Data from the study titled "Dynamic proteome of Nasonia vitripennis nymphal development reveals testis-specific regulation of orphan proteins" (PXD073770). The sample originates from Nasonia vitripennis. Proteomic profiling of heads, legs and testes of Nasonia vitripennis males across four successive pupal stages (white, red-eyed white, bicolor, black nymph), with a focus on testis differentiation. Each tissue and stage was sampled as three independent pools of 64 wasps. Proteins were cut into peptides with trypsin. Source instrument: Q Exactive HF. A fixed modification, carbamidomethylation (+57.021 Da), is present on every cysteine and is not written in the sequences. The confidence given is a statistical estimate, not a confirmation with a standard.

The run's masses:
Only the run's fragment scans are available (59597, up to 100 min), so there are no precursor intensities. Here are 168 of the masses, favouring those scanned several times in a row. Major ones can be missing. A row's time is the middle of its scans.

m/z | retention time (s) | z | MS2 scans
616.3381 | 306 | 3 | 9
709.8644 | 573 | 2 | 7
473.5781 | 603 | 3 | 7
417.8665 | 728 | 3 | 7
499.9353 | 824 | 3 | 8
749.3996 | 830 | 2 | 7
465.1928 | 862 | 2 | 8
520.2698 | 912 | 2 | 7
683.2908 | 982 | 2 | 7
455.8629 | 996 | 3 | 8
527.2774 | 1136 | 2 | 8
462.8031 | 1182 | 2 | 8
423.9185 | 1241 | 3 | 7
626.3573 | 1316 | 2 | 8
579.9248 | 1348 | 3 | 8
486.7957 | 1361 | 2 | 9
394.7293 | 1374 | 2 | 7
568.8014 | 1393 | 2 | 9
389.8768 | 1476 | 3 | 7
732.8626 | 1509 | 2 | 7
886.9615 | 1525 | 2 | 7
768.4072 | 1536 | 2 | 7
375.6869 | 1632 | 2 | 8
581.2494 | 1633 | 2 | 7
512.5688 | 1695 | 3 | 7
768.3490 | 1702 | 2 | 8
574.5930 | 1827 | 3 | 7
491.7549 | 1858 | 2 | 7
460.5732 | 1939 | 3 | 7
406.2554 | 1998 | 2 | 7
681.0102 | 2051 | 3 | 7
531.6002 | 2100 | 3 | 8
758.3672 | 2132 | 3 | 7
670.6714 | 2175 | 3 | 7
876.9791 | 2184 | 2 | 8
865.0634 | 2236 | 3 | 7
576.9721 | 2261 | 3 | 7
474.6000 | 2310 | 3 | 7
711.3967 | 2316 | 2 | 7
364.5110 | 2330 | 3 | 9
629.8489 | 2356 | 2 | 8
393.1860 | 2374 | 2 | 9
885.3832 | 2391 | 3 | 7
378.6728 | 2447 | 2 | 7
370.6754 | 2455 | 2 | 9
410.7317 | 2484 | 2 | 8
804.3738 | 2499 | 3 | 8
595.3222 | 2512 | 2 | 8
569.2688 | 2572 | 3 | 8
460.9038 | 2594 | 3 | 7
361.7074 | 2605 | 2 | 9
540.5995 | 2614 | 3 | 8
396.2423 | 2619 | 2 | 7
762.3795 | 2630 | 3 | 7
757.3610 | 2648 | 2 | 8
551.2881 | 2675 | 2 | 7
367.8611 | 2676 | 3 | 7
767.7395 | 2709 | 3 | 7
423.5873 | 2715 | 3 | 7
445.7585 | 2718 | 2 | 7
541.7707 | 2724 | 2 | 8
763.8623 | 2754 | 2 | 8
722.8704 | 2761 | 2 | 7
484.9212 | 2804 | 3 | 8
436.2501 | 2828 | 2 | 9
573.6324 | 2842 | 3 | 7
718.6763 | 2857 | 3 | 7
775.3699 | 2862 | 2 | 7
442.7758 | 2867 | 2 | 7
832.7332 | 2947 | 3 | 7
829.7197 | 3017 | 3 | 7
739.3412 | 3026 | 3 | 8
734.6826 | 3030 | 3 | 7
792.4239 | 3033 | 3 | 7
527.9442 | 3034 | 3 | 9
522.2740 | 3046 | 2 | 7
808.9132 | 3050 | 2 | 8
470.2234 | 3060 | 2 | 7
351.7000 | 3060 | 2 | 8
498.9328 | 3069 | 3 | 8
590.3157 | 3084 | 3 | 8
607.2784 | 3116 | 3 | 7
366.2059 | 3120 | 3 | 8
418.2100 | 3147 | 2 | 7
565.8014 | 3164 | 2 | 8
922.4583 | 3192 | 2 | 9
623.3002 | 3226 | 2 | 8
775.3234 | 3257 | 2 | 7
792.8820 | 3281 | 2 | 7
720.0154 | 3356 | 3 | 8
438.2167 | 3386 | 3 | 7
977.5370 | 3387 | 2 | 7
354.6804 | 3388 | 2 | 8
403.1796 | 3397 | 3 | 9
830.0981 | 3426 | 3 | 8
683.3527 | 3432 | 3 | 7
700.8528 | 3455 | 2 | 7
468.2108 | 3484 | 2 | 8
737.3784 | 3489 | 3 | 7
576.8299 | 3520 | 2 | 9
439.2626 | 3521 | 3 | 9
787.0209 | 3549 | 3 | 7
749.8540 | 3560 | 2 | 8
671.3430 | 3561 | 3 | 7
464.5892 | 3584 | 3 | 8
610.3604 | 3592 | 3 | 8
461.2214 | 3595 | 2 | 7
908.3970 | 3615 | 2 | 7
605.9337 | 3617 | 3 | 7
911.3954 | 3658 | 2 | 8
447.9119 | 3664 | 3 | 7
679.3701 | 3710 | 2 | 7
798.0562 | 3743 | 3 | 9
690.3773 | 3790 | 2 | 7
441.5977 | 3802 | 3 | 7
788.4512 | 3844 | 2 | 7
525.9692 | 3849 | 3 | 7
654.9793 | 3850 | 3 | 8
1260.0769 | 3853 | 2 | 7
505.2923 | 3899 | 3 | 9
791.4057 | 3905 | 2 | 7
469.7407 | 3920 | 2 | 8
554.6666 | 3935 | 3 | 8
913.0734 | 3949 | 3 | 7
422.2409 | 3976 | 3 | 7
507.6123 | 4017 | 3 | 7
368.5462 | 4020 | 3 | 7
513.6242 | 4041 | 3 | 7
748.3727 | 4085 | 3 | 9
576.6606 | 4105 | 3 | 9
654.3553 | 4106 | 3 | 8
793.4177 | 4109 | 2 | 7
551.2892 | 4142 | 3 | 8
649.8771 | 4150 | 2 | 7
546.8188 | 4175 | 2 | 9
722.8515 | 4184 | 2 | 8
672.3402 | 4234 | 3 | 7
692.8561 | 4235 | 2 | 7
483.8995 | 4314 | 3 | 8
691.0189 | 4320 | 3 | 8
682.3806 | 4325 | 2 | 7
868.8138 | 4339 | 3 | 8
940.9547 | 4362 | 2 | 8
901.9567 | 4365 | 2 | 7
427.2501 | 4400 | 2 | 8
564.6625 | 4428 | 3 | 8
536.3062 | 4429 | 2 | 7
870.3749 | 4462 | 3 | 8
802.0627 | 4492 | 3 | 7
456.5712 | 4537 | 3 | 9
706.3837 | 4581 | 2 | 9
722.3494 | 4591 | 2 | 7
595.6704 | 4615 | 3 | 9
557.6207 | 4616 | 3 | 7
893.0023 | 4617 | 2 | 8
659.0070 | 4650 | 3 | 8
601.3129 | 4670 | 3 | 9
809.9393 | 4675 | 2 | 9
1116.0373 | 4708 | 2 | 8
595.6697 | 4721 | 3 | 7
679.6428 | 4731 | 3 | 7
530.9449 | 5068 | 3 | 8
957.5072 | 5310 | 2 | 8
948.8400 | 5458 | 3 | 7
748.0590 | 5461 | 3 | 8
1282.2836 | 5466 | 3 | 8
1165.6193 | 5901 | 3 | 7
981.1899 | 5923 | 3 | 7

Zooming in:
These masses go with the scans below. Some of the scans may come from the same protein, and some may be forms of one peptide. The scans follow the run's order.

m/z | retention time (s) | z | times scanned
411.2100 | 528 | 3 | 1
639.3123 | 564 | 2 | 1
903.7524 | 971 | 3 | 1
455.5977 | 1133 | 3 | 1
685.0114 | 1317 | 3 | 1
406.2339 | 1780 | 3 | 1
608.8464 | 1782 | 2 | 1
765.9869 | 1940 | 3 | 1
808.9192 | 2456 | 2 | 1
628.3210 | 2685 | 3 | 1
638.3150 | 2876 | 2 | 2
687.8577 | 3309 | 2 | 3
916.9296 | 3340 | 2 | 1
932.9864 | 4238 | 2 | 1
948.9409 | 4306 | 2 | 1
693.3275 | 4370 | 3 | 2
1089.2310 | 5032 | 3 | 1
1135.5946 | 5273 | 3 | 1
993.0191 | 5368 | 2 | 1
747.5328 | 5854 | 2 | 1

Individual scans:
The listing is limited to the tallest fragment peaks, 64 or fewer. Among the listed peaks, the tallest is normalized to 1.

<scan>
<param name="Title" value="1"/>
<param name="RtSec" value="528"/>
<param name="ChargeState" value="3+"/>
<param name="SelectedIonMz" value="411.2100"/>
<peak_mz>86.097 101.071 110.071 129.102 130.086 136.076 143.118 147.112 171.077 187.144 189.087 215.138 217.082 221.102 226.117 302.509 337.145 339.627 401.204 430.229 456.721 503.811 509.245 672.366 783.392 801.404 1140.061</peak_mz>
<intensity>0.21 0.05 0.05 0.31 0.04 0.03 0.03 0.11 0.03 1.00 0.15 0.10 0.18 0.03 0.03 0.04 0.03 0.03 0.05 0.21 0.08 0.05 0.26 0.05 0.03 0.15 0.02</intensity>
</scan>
Interpreted peaks: 147.112 y1 +K | 430.229 y4 +PGE | 672.366 y6 +NK | 801.404 y7 +E | 401.204 y7^2 | 509.245 y9^2 +SE | 215.138 b2 +TI | 129.102 y1-H2O | 130.086 y1-NH3 | 783.392 y7-H2O | 456.721 y8-H2O^2 | 187.144 a2 | 189.087 int. SE-CO | 217.082 int. SE | 86.097 imm(L/I)
Match: TISEENKPGEK (99%)
From: Succinate dehydrogenase [ubiquinone] flavoprotein subunit, mitochondrial (100119074, A0A7M6UDF0)

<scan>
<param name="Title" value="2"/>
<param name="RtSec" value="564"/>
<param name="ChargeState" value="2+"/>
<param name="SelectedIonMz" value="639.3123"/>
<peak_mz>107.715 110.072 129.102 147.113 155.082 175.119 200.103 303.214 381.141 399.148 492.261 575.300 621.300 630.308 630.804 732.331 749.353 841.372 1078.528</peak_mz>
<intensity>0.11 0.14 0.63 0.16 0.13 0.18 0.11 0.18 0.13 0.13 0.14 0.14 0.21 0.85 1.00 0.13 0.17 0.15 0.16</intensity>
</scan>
Interpreted peaks: 147.113 y1 +K | 492.261 y4 +GCK | 621.300 y5 +E | 749.353 y6 +Q | 1078.528 y9 +DTL | 200.103 b2 +QA | 129.102 y1-H2O | 732.331 y6-NH3 | 399.148 b4-NH3 | 630.308 precursor-H2O^2 | 630.804 precursor-NH3^2
Match: QADTLQEGCKK (99%)
From: Succinate dehydrogenase [ubiquinone] flavoprotein subunit, mitochondrial (100119074, A0A7M6UDF0)

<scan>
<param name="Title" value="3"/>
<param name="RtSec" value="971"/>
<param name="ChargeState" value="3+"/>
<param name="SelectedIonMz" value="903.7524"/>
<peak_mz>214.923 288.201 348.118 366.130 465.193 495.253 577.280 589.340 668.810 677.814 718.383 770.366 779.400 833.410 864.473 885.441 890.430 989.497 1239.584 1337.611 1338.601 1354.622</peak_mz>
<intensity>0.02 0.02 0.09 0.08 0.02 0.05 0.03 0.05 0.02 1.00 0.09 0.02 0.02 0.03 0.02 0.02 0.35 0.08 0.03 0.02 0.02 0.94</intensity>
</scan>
Interpreted peaks: none made
Match: no confident match

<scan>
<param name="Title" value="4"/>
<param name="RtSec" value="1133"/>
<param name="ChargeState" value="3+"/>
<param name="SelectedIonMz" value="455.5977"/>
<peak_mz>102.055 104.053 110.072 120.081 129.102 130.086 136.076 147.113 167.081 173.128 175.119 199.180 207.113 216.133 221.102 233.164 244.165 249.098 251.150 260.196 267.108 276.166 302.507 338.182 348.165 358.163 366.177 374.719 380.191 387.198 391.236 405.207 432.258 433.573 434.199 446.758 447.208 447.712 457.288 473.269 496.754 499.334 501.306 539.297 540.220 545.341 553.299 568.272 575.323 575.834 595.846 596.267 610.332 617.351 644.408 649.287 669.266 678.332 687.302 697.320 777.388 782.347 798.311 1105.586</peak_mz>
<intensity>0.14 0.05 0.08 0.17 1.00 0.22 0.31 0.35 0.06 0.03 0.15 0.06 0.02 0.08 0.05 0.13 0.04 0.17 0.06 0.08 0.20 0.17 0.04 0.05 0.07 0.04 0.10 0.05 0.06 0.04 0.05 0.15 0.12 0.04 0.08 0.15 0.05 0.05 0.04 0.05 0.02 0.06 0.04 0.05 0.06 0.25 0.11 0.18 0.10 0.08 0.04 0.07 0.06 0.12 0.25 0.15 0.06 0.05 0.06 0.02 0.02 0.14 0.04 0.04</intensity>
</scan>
Interpreted peaks: 147.113 y1 +K | 260.196 y2 +L | 617.351 y5 +EDL | 374.719 b7^2 | 496.754 b9^2 +ED | 1105.586 b10 +L | 553.299 b10^2 | 129.102 y1-H2O | 130.086 y1-NH3 | 167.081 b2-H2O | 102.055 imm(E) | 110.072 imm(H)
Match: SPHVLTIEDLLK (90%)
From: Uncharacterized protein (A0A7M7T8G7)

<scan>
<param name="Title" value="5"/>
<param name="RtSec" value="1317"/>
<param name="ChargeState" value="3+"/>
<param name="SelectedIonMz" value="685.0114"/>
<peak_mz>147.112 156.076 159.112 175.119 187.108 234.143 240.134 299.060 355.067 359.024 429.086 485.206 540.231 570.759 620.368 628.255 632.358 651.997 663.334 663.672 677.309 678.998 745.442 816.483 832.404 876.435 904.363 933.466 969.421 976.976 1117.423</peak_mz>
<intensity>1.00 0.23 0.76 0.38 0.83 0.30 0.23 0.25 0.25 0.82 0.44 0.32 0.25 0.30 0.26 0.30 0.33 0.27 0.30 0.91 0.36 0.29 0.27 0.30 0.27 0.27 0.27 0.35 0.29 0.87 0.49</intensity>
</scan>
Interpreted peaks: none made
Match: unknown

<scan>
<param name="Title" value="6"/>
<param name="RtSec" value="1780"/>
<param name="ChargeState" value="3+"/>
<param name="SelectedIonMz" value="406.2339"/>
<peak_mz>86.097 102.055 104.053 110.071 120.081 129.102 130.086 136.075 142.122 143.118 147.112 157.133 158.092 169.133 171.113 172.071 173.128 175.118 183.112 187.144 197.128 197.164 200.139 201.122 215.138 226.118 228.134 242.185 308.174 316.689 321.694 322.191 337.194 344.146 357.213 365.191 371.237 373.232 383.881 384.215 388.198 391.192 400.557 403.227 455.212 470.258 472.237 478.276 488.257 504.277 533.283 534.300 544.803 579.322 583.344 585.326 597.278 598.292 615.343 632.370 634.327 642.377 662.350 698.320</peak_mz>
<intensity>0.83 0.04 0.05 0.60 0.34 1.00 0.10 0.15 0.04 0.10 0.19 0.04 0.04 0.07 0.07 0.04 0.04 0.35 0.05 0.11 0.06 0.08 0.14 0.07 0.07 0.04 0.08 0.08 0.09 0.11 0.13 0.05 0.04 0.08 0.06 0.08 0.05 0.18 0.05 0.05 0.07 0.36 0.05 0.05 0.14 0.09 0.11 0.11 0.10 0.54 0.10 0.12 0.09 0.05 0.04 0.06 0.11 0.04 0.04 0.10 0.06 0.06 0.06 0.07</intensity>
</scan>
Interpreted peaks: 175.118 y1 +R | 391.192 y3 +TD | 504.277 y4 +I | 632.370 y5 +K | 316.689 y5^2 | 373.232 y6^2 +L | 488.257 y8^2 +DD | 544.803 y9^2 +L | 242.185 b2 +KL | 357.213 b3 +D | 472.237 b4 +D | 585.326 b5 +L | 158.092 y1-NH3 | 615.343 y5-NH3 | 308.174 y5-NH3^2 | 455.212 b4-NH3 | 400.557 precursor-NH3^3 | 344.146 int. LDD | 86.097 imm(L/I)
Match: KLDDLKITDR (99%)
From: Succinate dehydrogenase [ubiquinone] flavoprotein subunit, mitochondrial (100119074, A0A7M6UDF0)

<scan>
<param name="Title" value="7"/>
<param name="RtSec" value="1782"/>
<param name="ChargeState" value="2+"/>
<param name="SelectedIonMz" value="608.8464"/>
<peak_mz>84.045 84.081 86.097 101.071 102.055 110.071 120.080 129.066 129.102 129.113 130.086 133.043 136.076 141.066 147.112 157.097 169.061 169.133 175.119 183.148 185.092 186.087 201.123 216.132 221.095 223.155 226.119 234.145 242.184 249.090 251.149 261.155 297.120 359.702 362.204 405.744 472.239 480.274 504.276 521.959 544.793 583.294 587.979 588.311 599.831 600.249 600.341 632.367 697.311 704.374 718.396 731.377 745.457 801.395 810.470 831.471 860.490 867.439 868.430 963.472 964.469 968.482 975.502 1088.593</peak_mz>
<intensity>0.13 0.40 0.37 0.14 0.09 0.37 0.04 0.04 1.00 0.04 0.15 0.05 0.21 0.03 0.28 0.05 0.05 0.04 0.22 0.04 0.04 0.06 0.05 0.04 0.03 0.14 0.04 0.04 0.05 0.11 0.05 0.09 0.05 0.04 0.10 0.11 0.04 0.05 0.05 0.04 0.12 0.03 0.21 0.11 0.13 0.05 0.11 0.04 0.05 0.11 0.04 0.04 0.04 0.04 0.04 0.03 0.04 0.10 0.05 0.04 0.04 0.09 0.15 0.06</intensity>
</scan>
Same neutral mass as scan 6, at another charge and at about the same time. Shared peaks include scan 6's b2, b4, y1, y4, y5 and y9^2.
Interpreted peaks: 175.119 y1 +R | 504.276 y4 +ITD | 632.367 y5 +K | 745.457 y6 +L | 860.490 y7 +D | 975.502 y8 +D | 1088.593 y9 +L | 544.793 y9^2 | 242.184 b2 +KL | 472.239 b4 +DD | 600.341 precursor-NH3^2 | 84.081 imm(K-NH3) | 86.097 imm(L/I) | 129.113 imm(R)
Match: KLDDLKITDR (99%)
From: Succinate dehydrogenase [ubiquinone] flavoprotein subunit, mitochondrial (100119074, A0A7M6UDF0)

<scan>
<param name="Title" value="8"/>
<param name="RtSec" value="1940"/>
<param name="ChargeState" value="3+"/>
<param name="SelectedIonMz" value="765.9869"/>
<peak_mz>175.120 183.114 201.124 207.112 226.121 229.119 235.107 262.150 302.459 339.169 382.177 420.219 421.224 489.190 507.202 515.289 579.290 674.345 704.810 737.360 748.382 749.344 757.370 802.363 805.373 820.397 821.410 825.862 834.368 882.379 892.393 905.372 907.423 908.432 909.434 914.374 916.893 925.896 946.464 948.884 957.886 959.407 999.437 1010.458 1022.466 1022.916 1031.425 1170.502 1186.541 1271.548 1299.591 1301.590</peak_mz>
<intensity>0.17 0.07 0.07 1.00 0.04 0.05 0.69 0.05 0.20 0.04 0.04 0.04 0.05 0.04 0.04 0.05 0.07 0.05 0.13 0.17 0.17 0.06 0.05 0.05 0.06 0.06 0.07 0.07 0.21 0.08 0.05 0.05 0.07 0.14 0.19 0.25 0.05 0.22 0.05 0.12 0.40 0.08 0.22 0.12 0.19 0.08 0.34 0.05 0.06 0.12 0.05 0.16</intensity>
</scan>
Interpreted peaks: 175.120 y1 +R | 262.150 y2 +S | 579.290 y5 +AM(+15.99)V | 737.360 y7 +GT | 1010.458 y10 +TGD | 1170.502 y11 +C | 1271.548 y12 +T | 704.810 y13^2 +H | 834.368 y16^2 +TSA | 914.374 y17^2 +C | 957.886 y18^2 +S | 1031.425 y19^2 +F | 235.107 b2 +AY | 382.177 b3 +F | 892.393 y9-NH3 | 946.464 y10-CH4SO | 802.363 y16-CH4SO^2 | 825.862 y16-NH3^2 | 882.379 y17-CH4SO^2 | 905.372 y17-H2O^2 | 925.896 y18-CH4SO^2 | 948.884 y18-H2O^2 | 1022.916 y19-NH3^2 | 207.112 a2
Match: AYFSCTSAHTCTGDGTAM(+15.99)VSR (99%)
From: Succinate dehydrogenase [ubiquinone] flavoprotein subunit, mitochondrial (100119074, A0A7M6UDF0)

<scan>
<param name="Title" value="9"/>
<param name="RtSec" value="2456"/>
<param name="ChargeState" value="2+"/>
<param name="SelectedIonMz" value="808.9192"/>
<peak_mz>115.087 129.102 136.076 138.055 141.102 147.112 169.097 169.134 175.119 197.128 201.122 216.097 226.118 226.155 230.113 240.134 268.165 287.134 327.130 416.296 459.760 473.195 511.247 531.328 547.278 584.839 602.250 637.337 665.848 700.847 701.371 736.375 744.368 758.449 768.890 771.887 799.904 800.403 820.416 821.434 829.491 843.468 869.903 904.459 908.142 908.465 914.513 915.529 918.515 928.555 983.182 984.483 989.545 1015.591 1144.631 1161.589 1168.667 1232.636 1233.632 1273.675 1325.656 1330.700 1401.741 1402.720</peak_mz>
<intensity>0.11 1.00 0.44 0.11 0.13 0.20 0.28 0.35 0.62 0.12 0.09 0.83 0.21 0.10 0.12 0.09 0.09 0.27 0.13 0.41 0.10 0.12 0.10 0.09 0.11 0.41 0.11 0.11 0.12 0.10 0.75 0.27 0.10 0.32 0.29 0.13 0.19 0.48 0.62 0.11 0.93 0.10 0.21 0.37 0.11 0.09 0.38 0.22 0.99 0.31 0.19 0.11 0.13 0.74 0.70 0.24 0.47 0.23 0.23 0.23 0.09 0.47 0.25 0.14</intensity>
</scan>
Interpreted peaks: 175.119 y1 +R | 416.296 y3 +KI | 531.328 y4 +D | 758.449 y6 +NL | 829.491 y7 +A | 928.555 y8 +V | 1015.591 y9 +S | 1144.631 y10 +E | 1273.675 y11 +E | 637.337 y11^2 | 1330.700 y12 +G | 665.848 y12^2 | 1401.741 y13 +A | 701.371 y13^2 | 216.097 b2 +TN | 287.134 b3 +A | 473.195 b5 +GE | 602.250 b6 +E | 327.130 b4-NH3 | 799.904 precursor-H2O^2 | 800.403 precursor-NH3^2
Match: TNAGEESVANLDKIR (99%)
From: Succinate dehydrogenase [ubiquinone] flavoprotein subunit, mitochondrial (100119074, A0A7M6UDF0)

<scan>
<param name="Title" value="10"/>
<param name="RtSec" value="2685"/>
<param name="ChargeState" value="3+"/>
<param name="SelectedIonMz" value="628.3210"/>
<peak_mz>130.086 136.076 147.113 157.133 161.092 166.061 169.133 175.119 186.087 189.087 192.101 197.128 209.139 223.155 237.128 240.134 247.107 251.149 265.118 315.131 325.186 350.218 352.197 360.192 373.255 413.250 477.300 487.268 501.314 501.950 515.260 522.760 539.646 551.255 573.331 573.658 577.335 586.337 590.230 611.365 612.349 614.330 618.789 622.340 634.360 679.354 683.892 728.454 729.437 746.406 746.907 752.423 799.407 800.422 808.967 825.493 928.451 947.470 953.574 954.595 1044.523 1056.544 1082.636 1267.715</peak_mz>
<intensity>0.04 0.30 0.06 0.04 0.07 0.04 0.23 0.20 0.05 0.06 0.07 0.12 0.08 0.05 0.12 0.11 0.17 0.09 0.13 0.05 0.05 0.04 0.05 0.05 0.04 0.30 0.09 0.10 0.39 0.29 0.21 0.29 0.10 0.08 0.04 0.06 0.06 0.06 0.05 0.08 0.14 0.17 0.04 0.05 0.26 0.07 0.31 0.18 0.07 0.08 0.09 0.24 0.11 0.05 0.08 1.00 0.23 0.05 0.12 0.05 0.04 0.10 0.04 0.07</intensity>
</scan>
Interpreted peaks: none made
Match: unidentified

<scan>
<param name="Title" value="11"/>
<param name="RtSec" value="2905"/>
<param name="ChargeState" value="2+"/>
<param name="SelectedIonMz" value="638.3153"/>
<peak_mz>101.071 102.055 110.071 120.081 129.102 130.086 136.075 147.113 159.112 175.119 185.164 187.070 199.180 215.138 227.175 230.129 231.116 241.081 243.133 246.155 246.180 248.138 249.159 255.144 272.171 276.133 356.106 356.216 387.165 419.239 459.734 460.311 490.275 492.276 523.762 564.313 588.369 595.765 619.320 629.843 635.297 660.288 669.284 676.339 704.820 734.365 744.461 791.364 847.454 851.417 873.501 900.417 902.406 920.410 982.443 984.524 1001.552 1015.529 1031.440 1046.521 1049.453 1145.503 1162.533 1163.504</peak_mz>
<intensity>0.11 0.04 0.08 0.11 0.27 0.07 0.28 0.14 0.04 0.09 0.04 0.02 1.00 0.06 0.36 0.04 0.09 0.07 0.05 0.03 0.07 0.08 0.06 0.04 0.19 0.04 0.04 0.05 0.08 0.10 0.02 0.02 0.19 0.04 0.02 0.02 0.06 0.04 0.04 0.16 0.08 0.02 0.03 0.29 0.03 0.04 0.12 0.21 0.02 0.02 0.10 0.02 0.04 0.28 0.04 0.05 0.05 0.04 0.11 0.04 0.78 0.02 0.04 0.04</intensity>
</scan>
Interpreted peaks: 175.119 y1 +R | 272.171 y2 +P | 419.239 y3 +F | 490.275 y4 +A | 619.320 y5 +E | 676.339 y6 +G | 791.364 y7 +D | 920.410 y8 +E | 1049.453 y9 +E | 1162.533 y10 +I | 227.175 b2 +LI | 356.216 b3 +E | 255.144 y2-NH3 | 902.406 y8-H2O | 1031.440 y9-H2O | 1145.503 y10-NH3 | 199.180 a2 | 187.070 int. GE | 215.138 int. IE-CO | 243.133 int. IE | 102.055 imm(E) | 120.081 imm(F)
Match: LIEEDGEAFPR (99%)
From: Glucosamine-6-phosphate isomerase (100115436, A0A7M7GHZ8)
Looks chimeric with: QFQEGVQTLVK, 2+, precursor 638.85. Ions: 147.113 y1 | 246.180 y2 | 276.133 b2 | 460.311 y4 | 588.369 y5 | 744.461 y7 | 873.501 y8

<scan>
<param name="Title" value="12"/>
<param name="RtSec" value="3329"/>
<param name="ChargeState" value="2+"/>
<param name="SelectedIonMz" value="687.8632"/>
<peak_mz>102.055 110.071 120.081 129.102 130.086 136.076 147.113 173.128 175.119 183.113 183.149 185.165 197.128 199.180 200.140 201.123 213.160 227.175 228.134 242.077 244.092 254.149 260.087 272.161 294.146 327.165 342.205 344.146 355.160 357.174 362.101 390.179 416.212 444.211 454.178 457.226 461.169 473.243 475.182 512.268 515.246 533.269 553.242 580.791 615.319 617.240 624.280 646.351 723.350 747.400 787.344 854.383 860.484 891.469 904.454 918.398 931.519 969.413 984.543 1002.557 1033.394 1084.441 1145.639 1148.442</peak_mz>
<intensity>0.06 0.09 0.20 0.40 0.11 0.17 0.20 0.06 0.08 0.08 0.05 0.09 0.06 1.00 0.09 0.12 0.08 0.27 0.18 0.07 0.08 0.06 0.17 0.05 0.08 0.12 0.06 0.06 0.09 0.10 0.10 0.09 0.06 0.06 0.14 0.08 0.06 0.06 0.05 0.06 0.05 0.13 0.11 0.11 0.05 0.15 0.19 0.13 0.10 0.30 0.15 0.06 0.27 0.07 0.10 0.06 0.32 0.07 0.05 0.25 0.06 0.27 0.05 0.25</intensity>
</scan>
Interpreted peaks: 147.113 y1 +K | 533.269 y5 | 646.351 y6 +L | 747.400 y7 +T | 860.484 y8 +L | 931.519 y9 +A | 1002.557 y10 +A | 260.087 b3 +GDS | 444.211 b5 +LA | 515.246 b6 +A | 129.102 y1-H2O | 130.086 y1-NH3 | 200.140 y2-H2O | 201.123 y2-NH3 | 984.543 y10-H2O | 242.077 b3-H2O | 355.160 b4-H2O | 416.212 a5 | 254.149 int. SLA-H2O | 272.161 int. SLA
Match: GDSLAALTLNNSAK (99%)
From: Pyridoxal-dependent decarboxylase domain-containing protein 1 (A0A7M7LNL0)
Looks chimeric with: LIDDMVAYCM(+15.99)K, 2+, precursor 687.81. Ions: 227.175 b2 | 294.146 y2 | 342.205 b3 | 454.178 y3 | 457.226 b4 | 617.240 y4 | 787.344 y6 | 1148.442 y9

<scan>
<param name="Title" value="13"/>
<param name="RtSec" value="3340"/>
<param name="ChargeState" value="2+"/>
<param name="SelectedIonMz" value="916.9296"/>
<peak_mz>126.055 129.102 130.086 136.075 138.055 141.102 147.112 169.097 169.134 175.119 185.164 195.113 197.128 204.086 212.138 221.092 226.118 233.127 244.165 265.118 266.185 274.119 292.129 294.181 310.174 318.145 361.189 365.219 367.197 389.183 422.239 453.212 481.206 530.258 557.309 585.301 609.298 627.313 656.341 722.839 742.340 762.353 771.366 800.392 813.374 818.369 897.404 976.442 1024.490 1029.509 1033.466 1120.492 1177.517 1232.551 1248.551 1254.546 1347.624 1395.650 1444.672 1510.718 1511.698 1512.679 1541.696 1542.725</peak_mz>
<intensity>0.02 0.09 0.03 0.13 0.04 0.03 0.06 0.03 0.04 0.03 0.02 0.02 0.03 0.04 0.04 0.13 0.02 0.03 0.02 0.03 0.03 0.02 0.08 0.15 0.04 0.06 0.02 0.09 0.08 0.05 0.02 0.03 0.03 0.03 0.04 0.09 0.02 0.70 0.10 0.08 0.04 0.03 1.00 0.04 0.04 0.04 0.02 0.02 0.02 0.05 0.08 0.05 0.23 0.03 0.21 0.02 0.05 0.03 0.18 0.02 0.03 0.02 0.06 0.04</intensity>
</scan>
Interpreted peaks: 147.112 y1 +K | 310.174 y2 +Y | 367.197 y3 +G | 530.258 y4 +Y | 627.313 y5 +P | 742.340 y6 +D | 813.374 y7 +A | 976.442 y8 +Y | 1033.466 y9 +G | 1120.492 y10 +S | 1177.517 y11 +G | 1248.551 y12 +A | 1347.624 y13 +V | 1444.672 y14 +P | 722.839 y14^2 | 771.366 y15^2 +P | 221.092 b2 +YG | 292.129 b3 +A | 389.183 b4 +P | 585.301 b6 +PV | 656.341 b7 +A | 800.392 b9 +GS | 129.102 y1-H2O | 130.086 y1-NH3 | 274.119 b3-H2O | 361.189 a4 | 557.309 a6 | 141.102 int. AP-CO | 169.097 int. AP | 169.134 int. PV-CO | 195.113 int. PP | 197.128 int. PV | 226.118 int. GAP | 294.181 int. PPV | 318.145 int. PYG | 365.219 int. APPV | 422.239 int. PPVAG | 481.206 int. PYGY | 136.075 imm(Y)
Match: YGAPPVAGSGYADPYGYK (99%)
From: Uncharacterized protein (100680477, A0A7M7H9N9)

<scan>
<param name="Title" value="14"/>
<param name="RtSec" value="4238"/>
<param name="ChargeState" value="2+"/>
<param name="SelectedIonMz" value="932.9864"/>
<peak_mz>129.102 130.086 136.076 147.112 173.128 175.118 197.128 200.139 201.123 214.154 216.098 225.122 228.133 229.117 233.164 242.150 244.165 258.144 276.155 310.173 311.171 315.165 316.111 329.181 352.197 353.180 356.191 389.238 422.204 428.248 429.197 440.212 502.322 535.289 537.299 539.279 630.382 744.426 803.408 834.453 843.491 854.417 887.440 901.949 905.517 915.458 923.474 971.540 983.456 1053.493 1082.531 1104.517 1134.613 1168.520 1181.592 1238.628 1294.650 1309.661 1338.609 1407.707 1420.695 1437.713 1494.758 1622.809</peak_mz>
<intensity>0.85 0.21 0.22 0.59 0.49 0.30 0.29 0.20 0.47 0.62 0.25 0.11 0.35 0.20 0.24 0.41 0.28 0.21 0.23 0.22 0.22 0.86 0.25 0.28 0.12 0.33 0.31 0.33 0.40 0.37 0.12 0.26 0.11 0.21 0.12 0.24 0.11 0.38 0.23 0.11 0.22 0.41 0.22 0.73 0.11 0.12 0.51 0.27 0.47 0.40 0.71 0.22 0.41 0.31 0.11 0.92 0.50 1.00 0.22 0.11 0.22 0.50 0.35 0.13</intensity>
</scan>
Interpreted peaks: 147.112 y1 +K | 310.173 y2 +Y | 537.299 y4 +NI | 854.417 y7 +STE | 983.456 y8 +E | 1082.531 y9 +V | 1181.592 y10 +V | 1238.628 y11 +G | 1309.661 y12 +A | 1437.713 y13 +Q | 201.123 b2 +SL | 315.165 b3 +N | 428.248 b4 +L | 129.102 y1-H2O | 130.086 y1-NH3 | 1420.695 y13-NH3 | 539.279 b5-NH3 | 173.128 a2 | 228.133 int. AGV | 356.191 int. NLQ | 136.076 imm(Y)
Match: SLNLQAGVVESTENIYK (99%)
From: Pyridoxal-dependent decarboxylase domain-containing protein 1 (A0A7M7LNL0)
Looks chimeric with: QIQSLCYQVNQIIEK, 2+, precursor 932.49. Ions: 242.150 b2 | 276.155 y2 | 389.238 y3 | 502.322 y4 | 630.382 y5 | 744.426 y6 | 843.491 y7 | 971.540 y8 | 1134.613 y9 | 1494.758 y12 | 1622.809 y13

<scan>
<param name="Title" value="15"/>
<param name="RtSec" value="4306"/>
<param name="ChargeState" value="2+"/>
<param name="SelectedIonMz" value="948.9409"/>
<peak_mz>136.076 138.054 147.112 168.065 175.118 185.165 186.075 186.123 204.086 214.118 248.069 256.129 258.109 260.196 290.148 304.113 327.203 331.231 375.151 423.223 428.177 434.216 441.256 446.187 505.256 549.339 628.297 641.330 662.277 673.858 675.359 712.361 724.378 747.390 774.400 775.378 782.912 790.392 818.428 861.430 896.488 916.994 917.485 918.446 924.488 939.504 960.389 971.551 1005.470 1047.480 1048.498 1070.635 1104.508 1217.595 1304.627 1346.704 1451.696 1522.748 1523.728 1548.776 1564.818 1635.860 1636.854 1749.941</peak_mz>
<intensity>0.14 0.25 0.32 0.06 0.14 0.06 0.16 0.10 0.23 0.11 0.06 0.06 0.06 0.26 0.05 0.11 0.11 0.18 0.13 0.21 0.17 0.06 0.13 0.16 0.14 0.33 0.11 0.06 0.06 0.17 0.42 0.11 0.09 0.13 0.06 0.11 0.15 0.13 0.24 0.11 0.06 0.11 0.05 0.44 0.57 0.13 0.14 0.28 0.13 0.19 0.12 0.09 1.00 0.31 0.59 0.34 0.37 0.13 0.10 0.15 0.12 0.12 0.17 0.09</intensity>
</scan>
Interpreted peaks: 175.118 y1 +R | 434.216 y3 +CV | 505.256 y4 +A | 675.359 y6 +GL | 790.392 y7 +D | 861.430 y8 +A | 918.446 y9 +G | 1047.480 y10 +E | 1104.508 y11 +G | 1217.595 y12 +L | 1304.627 y13 +S | 1451.696 y14 +F | 1522.748 y15 +A | 304.113 b3 +STD | 375.151 b4 +A | 446.187 b5 +A | 428.177 b5-H2O | 662.277 b7-H2O | 258.109 int. DAA | 290.148 int. AAF
Match: STDAAFSLGEGADGLACVR (99%)
From: Pyridoxal-dependent decarboxylase domain-containing protein 1 (A0A7M7LNL0)

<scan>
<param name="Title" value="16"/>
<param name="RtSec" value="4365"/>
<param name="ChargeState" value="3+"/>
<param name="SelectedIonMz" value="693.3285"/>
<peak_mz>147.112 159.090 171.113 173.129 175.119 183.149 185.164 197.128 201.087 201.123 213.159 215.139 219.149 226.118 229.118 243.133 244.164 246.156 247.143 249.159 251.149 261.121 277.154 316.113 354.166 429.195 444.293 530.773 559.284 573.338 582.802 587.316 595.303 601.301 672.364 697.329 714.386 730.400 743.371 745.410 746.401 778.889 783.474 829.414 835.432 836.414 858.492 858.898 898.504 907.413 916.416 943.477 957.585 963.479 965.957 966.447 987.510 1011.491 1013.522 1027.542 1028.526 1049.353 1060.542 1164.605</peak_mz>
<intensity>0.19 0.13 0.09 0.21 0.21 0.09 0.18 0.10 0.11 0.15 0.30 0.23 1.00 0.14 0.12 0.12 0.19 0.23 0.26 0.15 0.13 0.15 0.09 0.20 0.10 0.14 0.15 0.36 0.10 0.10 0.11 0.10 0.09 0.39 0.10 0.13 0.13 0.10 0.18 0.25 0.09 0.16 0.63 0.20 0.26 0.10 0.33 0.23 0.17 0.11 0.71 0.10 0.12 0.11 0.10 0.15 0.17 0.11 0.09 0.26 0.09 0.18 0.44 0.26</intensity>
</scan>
Interpreted peaks: 175.119 y1 +R | 444.293 y4 +GLV | 573.338 y5 +E | 783.474 y7 +PL | 898.504 y8 +D | 1027.542 y9 +E | 1164.605 y10 +H | 582.802 y10^2 | 743.371 y13^2 +SSF | 778.889 y14^2 +A | 858.898 y15^2 +C | 916.416 y16^2 +D | 965.957 y17^2 +V | 247.143 b2 +FV | 907.413 y16-H2O^2 | 219.149 a2
Match: FVDCASSFHEDPLEGLVR (99%)
From: Pyridoxal-dependent decarboxylase domain-containing protein 1 (A0A7M7LNL0)

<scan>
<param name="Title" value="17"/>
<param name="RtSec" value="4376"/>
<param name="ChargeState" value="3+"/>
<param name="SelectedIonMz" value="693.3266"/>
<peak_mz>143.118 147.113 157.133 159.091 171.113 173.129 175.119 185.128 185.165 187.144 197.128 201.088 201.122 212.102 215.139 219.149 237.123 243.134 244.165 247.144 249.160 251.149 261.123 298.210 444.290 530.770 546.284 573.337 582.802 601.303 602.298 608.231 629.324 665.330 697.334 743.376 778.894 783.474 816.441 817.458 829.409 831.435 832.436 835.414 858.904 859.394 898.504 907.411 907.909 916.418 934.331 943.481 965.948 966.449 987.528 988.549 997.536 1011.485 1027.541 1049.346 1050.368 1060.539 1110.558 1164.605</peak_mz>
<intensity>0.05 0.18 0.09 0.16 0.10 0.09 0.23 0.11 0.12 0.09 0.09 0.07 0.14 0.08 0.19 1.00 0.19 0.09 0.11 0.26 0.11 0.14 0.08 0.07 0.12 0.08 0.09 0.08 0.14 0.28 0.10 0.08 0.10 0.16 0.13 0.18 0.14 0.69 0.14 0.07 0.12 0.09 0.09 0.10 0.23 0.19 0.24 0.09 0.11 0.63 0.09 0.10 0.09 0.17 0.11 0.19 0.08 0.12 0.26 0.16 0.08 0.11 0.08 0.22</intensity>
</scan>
Same precursor as scan 16 and at about the same time. Shared peaks include scan 16's y9, y10, y10^2, y13^2, y14^2, y15^2, y16^2 and y17^2.
Interpreted peaks: 175.119 y1 +R | 444.290 y4 +GLV | 573.337 y5 +E | 783.474 y7 +PL | 898.504 y8 +D | 1027.541 y9 +E | 1164.605 y10 +H | 582.802 y10^2 | 743.376 y13^2 +SSF | 778.894 y14^2 +A | 858.904 y15^2 +C | 916.418 y16^2 +D | 965.948 y17^2 +V | 247.144 b2 +FV | 907.411 y16-H2O^2 | 907.909 y16-NH3^2 | 219.149 a2 | 143.118 int. GL-CO | 171.113 int. GL | 215.139 int. LE-CO | 243.134 int. LE | 966.449 y17^2 isotope
Match: FVDCASSFHEDPLEGLVR (99%)
From: Pyridoxal-dependent decarboxylase domain-containing protein 1 (A0A7M7LNL0)

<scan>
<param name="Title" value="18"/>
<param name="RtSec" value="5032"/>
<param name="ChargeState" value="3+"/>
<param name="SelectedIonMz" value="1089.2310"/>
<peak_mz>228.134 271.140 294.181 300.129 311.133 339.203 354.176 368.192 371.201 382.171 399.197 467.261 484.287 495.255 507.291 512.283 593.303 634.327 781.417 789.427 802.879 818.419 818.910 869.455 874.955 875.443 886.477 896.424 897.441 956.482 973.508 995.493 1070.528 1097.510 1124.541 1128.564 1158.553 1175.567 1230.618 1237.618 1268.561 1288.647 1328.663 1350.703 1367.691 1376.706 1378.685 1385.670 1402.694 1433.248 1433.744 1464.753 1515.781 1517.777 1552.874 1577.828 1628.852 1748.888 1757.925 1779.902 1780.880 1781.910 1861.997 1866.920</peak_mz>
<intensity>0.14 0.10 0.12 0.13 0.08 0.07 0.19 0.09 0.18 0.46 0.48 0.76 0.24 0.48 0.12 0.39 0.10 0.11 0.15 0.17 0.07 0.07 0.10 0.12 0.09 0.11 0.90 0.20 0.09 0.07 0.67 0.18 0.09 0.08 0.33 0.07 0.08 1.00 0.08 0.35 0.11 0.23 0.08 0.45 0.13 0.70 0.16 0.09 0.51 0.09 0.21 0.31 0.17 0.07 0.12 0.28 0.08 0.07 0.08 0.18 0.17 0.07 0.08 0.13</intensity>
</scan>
Interpreted peaks: none made
Match: none found

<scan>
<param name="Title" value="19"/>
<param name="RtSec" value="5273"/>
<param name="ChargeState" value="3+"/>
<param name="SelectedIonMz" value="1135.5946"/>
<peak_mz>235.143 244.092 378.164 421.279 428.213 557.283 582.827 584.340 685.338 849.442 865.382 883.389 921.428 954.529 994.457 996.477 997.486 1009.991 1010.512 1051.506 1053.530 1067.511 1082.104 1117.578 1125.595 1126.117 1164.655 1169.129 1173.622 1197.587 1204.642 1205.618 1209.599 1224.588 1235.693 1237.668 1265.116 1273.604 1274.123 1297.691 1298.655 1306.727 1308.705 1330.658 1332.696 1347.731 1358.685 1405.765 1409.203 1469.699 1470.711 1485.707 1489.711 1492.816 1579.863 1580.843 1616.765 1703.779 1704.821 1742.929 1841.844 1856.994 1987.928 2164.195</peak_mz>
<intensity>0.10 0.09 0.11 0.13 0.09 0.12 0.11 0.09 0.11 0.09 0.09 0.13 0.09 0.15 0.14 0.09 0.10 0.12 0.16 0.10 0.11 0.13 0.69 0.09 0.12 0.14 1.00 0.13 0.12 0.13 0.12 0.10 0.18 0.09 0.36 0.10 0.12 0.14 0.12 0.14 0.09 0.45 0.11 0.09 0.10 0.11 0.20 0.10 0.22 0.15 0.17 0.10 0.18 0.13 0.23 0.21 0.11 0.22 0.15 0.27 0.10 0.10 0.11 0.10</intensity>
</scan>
Interpreted peaks: 557.283 y4 | 685.338 y5 +Q | 954.529 y8 +GLV | 1164.655 y10 +PL | 582.827 y10^2 | 1235.693 y11 +A | 1306.727 y12 +A | 1492.816 y14 +SV | 1579.863 y15 +S | 1742.929 y16 +Y | 1082.104 y20^2 | 1169.129 y22^2 +SS | 1204.642 y23^2 +A | 378.164 b3 +YVD | 883.389 b8 | 996.477 b9 +L | 1067.511 b10 +A | 865.382 b8-H2O | 235.143 a2 | 421.279 int. PPLI | 584.340 int. PPLIY | 997.486 b9 isotope
Match: YVDEGFTALASSPPLIYSSVAAPLGLVQHLCK with an M+1 precursor (90%)
From: Pyridoxal-dependent decarboxylase domain-containing protein 1 (A0A7M7LNL0)

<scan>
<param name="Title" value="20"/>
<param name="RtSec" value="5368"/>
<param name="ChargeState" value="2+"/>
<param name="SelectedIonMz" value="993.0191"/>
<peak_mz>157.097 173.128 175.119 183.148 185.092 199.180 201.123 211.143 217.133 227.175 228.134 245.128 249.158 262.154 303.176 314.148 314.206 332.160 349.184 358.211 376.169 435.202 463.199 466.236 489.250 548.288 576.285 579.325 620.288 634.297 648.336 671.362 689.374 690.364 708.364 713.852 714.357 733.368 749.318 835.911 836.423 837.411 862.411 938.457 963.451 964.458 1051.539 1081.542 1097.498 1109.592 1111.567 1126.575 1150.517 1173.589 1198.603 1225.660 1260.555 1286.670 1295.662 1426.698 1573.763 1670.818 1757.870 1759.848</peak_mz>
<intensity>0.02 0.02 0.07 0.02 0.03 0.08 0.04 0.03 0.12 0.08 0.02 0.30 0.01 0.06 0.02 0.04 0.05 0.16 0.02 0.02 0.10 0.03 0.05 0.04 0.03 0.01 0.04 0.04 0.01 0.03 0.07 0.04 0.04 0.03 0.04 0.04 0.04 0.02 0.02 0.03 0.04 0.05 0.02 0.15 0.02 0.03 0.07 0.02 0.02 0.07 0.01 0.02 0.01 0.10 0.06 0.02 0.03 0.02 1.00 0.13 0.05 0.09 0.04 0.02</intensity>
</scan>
Interpreted peaks: none made
Match: unknown

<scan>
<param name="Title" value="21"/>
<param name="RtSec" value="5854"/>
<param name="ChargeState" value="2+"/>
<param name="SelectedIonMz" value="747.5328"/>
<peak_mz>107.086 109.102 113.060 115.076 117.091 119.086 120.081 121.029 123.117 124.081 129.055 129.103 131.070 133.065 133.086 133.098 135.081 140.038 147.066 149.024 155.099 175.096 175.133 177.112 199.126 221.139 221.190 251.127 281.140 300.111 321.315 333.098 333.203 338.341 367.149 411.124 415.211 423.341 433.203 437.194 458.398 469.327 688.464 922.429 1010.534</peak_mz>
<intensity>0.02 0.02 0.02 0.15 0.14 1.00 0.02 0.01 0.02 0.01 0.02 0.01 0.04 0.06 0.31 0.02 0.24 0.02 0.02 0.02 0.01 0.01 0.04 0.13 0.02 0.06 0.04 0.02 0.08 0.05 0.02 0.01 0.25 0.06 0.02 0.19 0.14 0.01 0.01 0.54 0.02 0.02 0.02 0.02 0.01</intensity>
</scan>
Interpreted peaks: none made
Match: unknown

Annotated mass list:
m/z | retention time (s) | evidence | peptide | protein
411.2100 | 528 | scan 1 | TISEENKPGEK | Succinate dehydrogenase [ubiquinone] flavoprotein subunit, mitochondrial (A0A7M6UDF0)
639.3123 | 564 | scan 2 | QADTLQEGCKK | Succinate dehydrogenase [ubiquinone] flavoprotein subunit, mitochondrial (A0A7M6UDF0)
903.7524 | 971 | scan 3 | no label | -
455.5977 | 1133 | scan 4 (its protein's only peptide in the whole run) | SPHVLTIEDLLK | Uncharacterized protein (A0A7M7T8G7) (rests on one peptide)
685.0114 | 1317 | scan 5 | no label | -
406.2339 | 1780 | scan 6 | KLDDLKITDR | Succinate dehydrogenase [ubiquinone] flavoprotein subunit, mitochondrial (A0A7M6UDF0)
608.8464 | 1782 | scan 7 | KLDDLKITDR | Succinate dehydrogenase [ubiquinone] flavoprotein subunit, mitochondrial (A0A7M6UDF0)
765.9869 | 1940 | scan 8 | AYFSCTSAHTCTGDGTAM(+15.99)VSR | Succinate dehydrogenase [ubiquinone] flavoprotein subunit, mitochondrial (A0A7M6UDF0)
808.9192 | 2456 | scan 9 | TNAGEESVANLDKIR | Succinate dehydrogenase [ubiquinone] flavoprotein subunit, mitochondrial (A0A7M6UDF0)
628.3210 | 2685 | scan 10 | no label | -
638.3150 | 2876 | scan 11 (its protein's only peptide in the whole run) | LIEEDGEAFPR | Glucosamine-6-phosphate isomerase (A0A7M7GHZ8) (rests on one peptide)
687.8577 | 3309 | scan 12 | GDSLAALTLNNSAK | Pyridoxal-dependent decarboxylase domain-containing protein 1 (A0A7M7LNL0)
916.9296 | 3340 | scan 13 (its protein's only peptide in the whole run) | YGAPPVAGSGYADPYGYK | Uncharacterized protein (A0A7M7H9N9) (rests on one peptide)
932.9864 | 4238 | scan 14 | SLNLQAGVVESTENIYK | Pyridoxal-dependent decarboxylase domain-containing protein 1 (A0A7M7LNL0)
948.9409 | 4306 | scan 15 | STDAAFSLGEGADGLACVR | Pyridoxal-dependent decarboxylase domain-containing protein 1 (A0A7M7LNL0)
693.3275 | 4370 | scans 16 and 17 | FVDCASSFHEDPLEGLVR | Pyridoxal-dependent decarboxylase domain-containing protein 1 (A0A7M7LNL0)
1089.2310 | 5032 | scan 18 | no label | -
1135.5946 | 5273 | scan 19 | YVDEGFTALASSPPLIYSSVAAPLGLVQHLCK with an M+1 precursor | Pyridoxal-dependent decarboxylase domain-containing protein 1 (A0A7M7LNL0)
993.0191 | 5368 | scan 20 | no label | -
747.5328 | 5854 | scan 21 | no label | -

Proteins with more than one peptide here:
- Scans 1, 2, 6, 7, 8 and 9: 5 peptides of Succinate dehydrogenase [ubiquinone] flavoprotein subunit, mitochondrial (100119074, A0A7M6UDF0). These scans cover residues 259-279, 467-477, 483-497, 525-535 and 542-551 of its 661 residues.
- Scans 12, 14, 15, 16, 17 and 19: 5 peptides of Pyridoxal-dependent decarboxylase domain-containing protein 1 (A0A7M7LNL0). These scans cover residues 169-186, 199-230, 310-323, 612-630 and 719-735 of its 817 residues.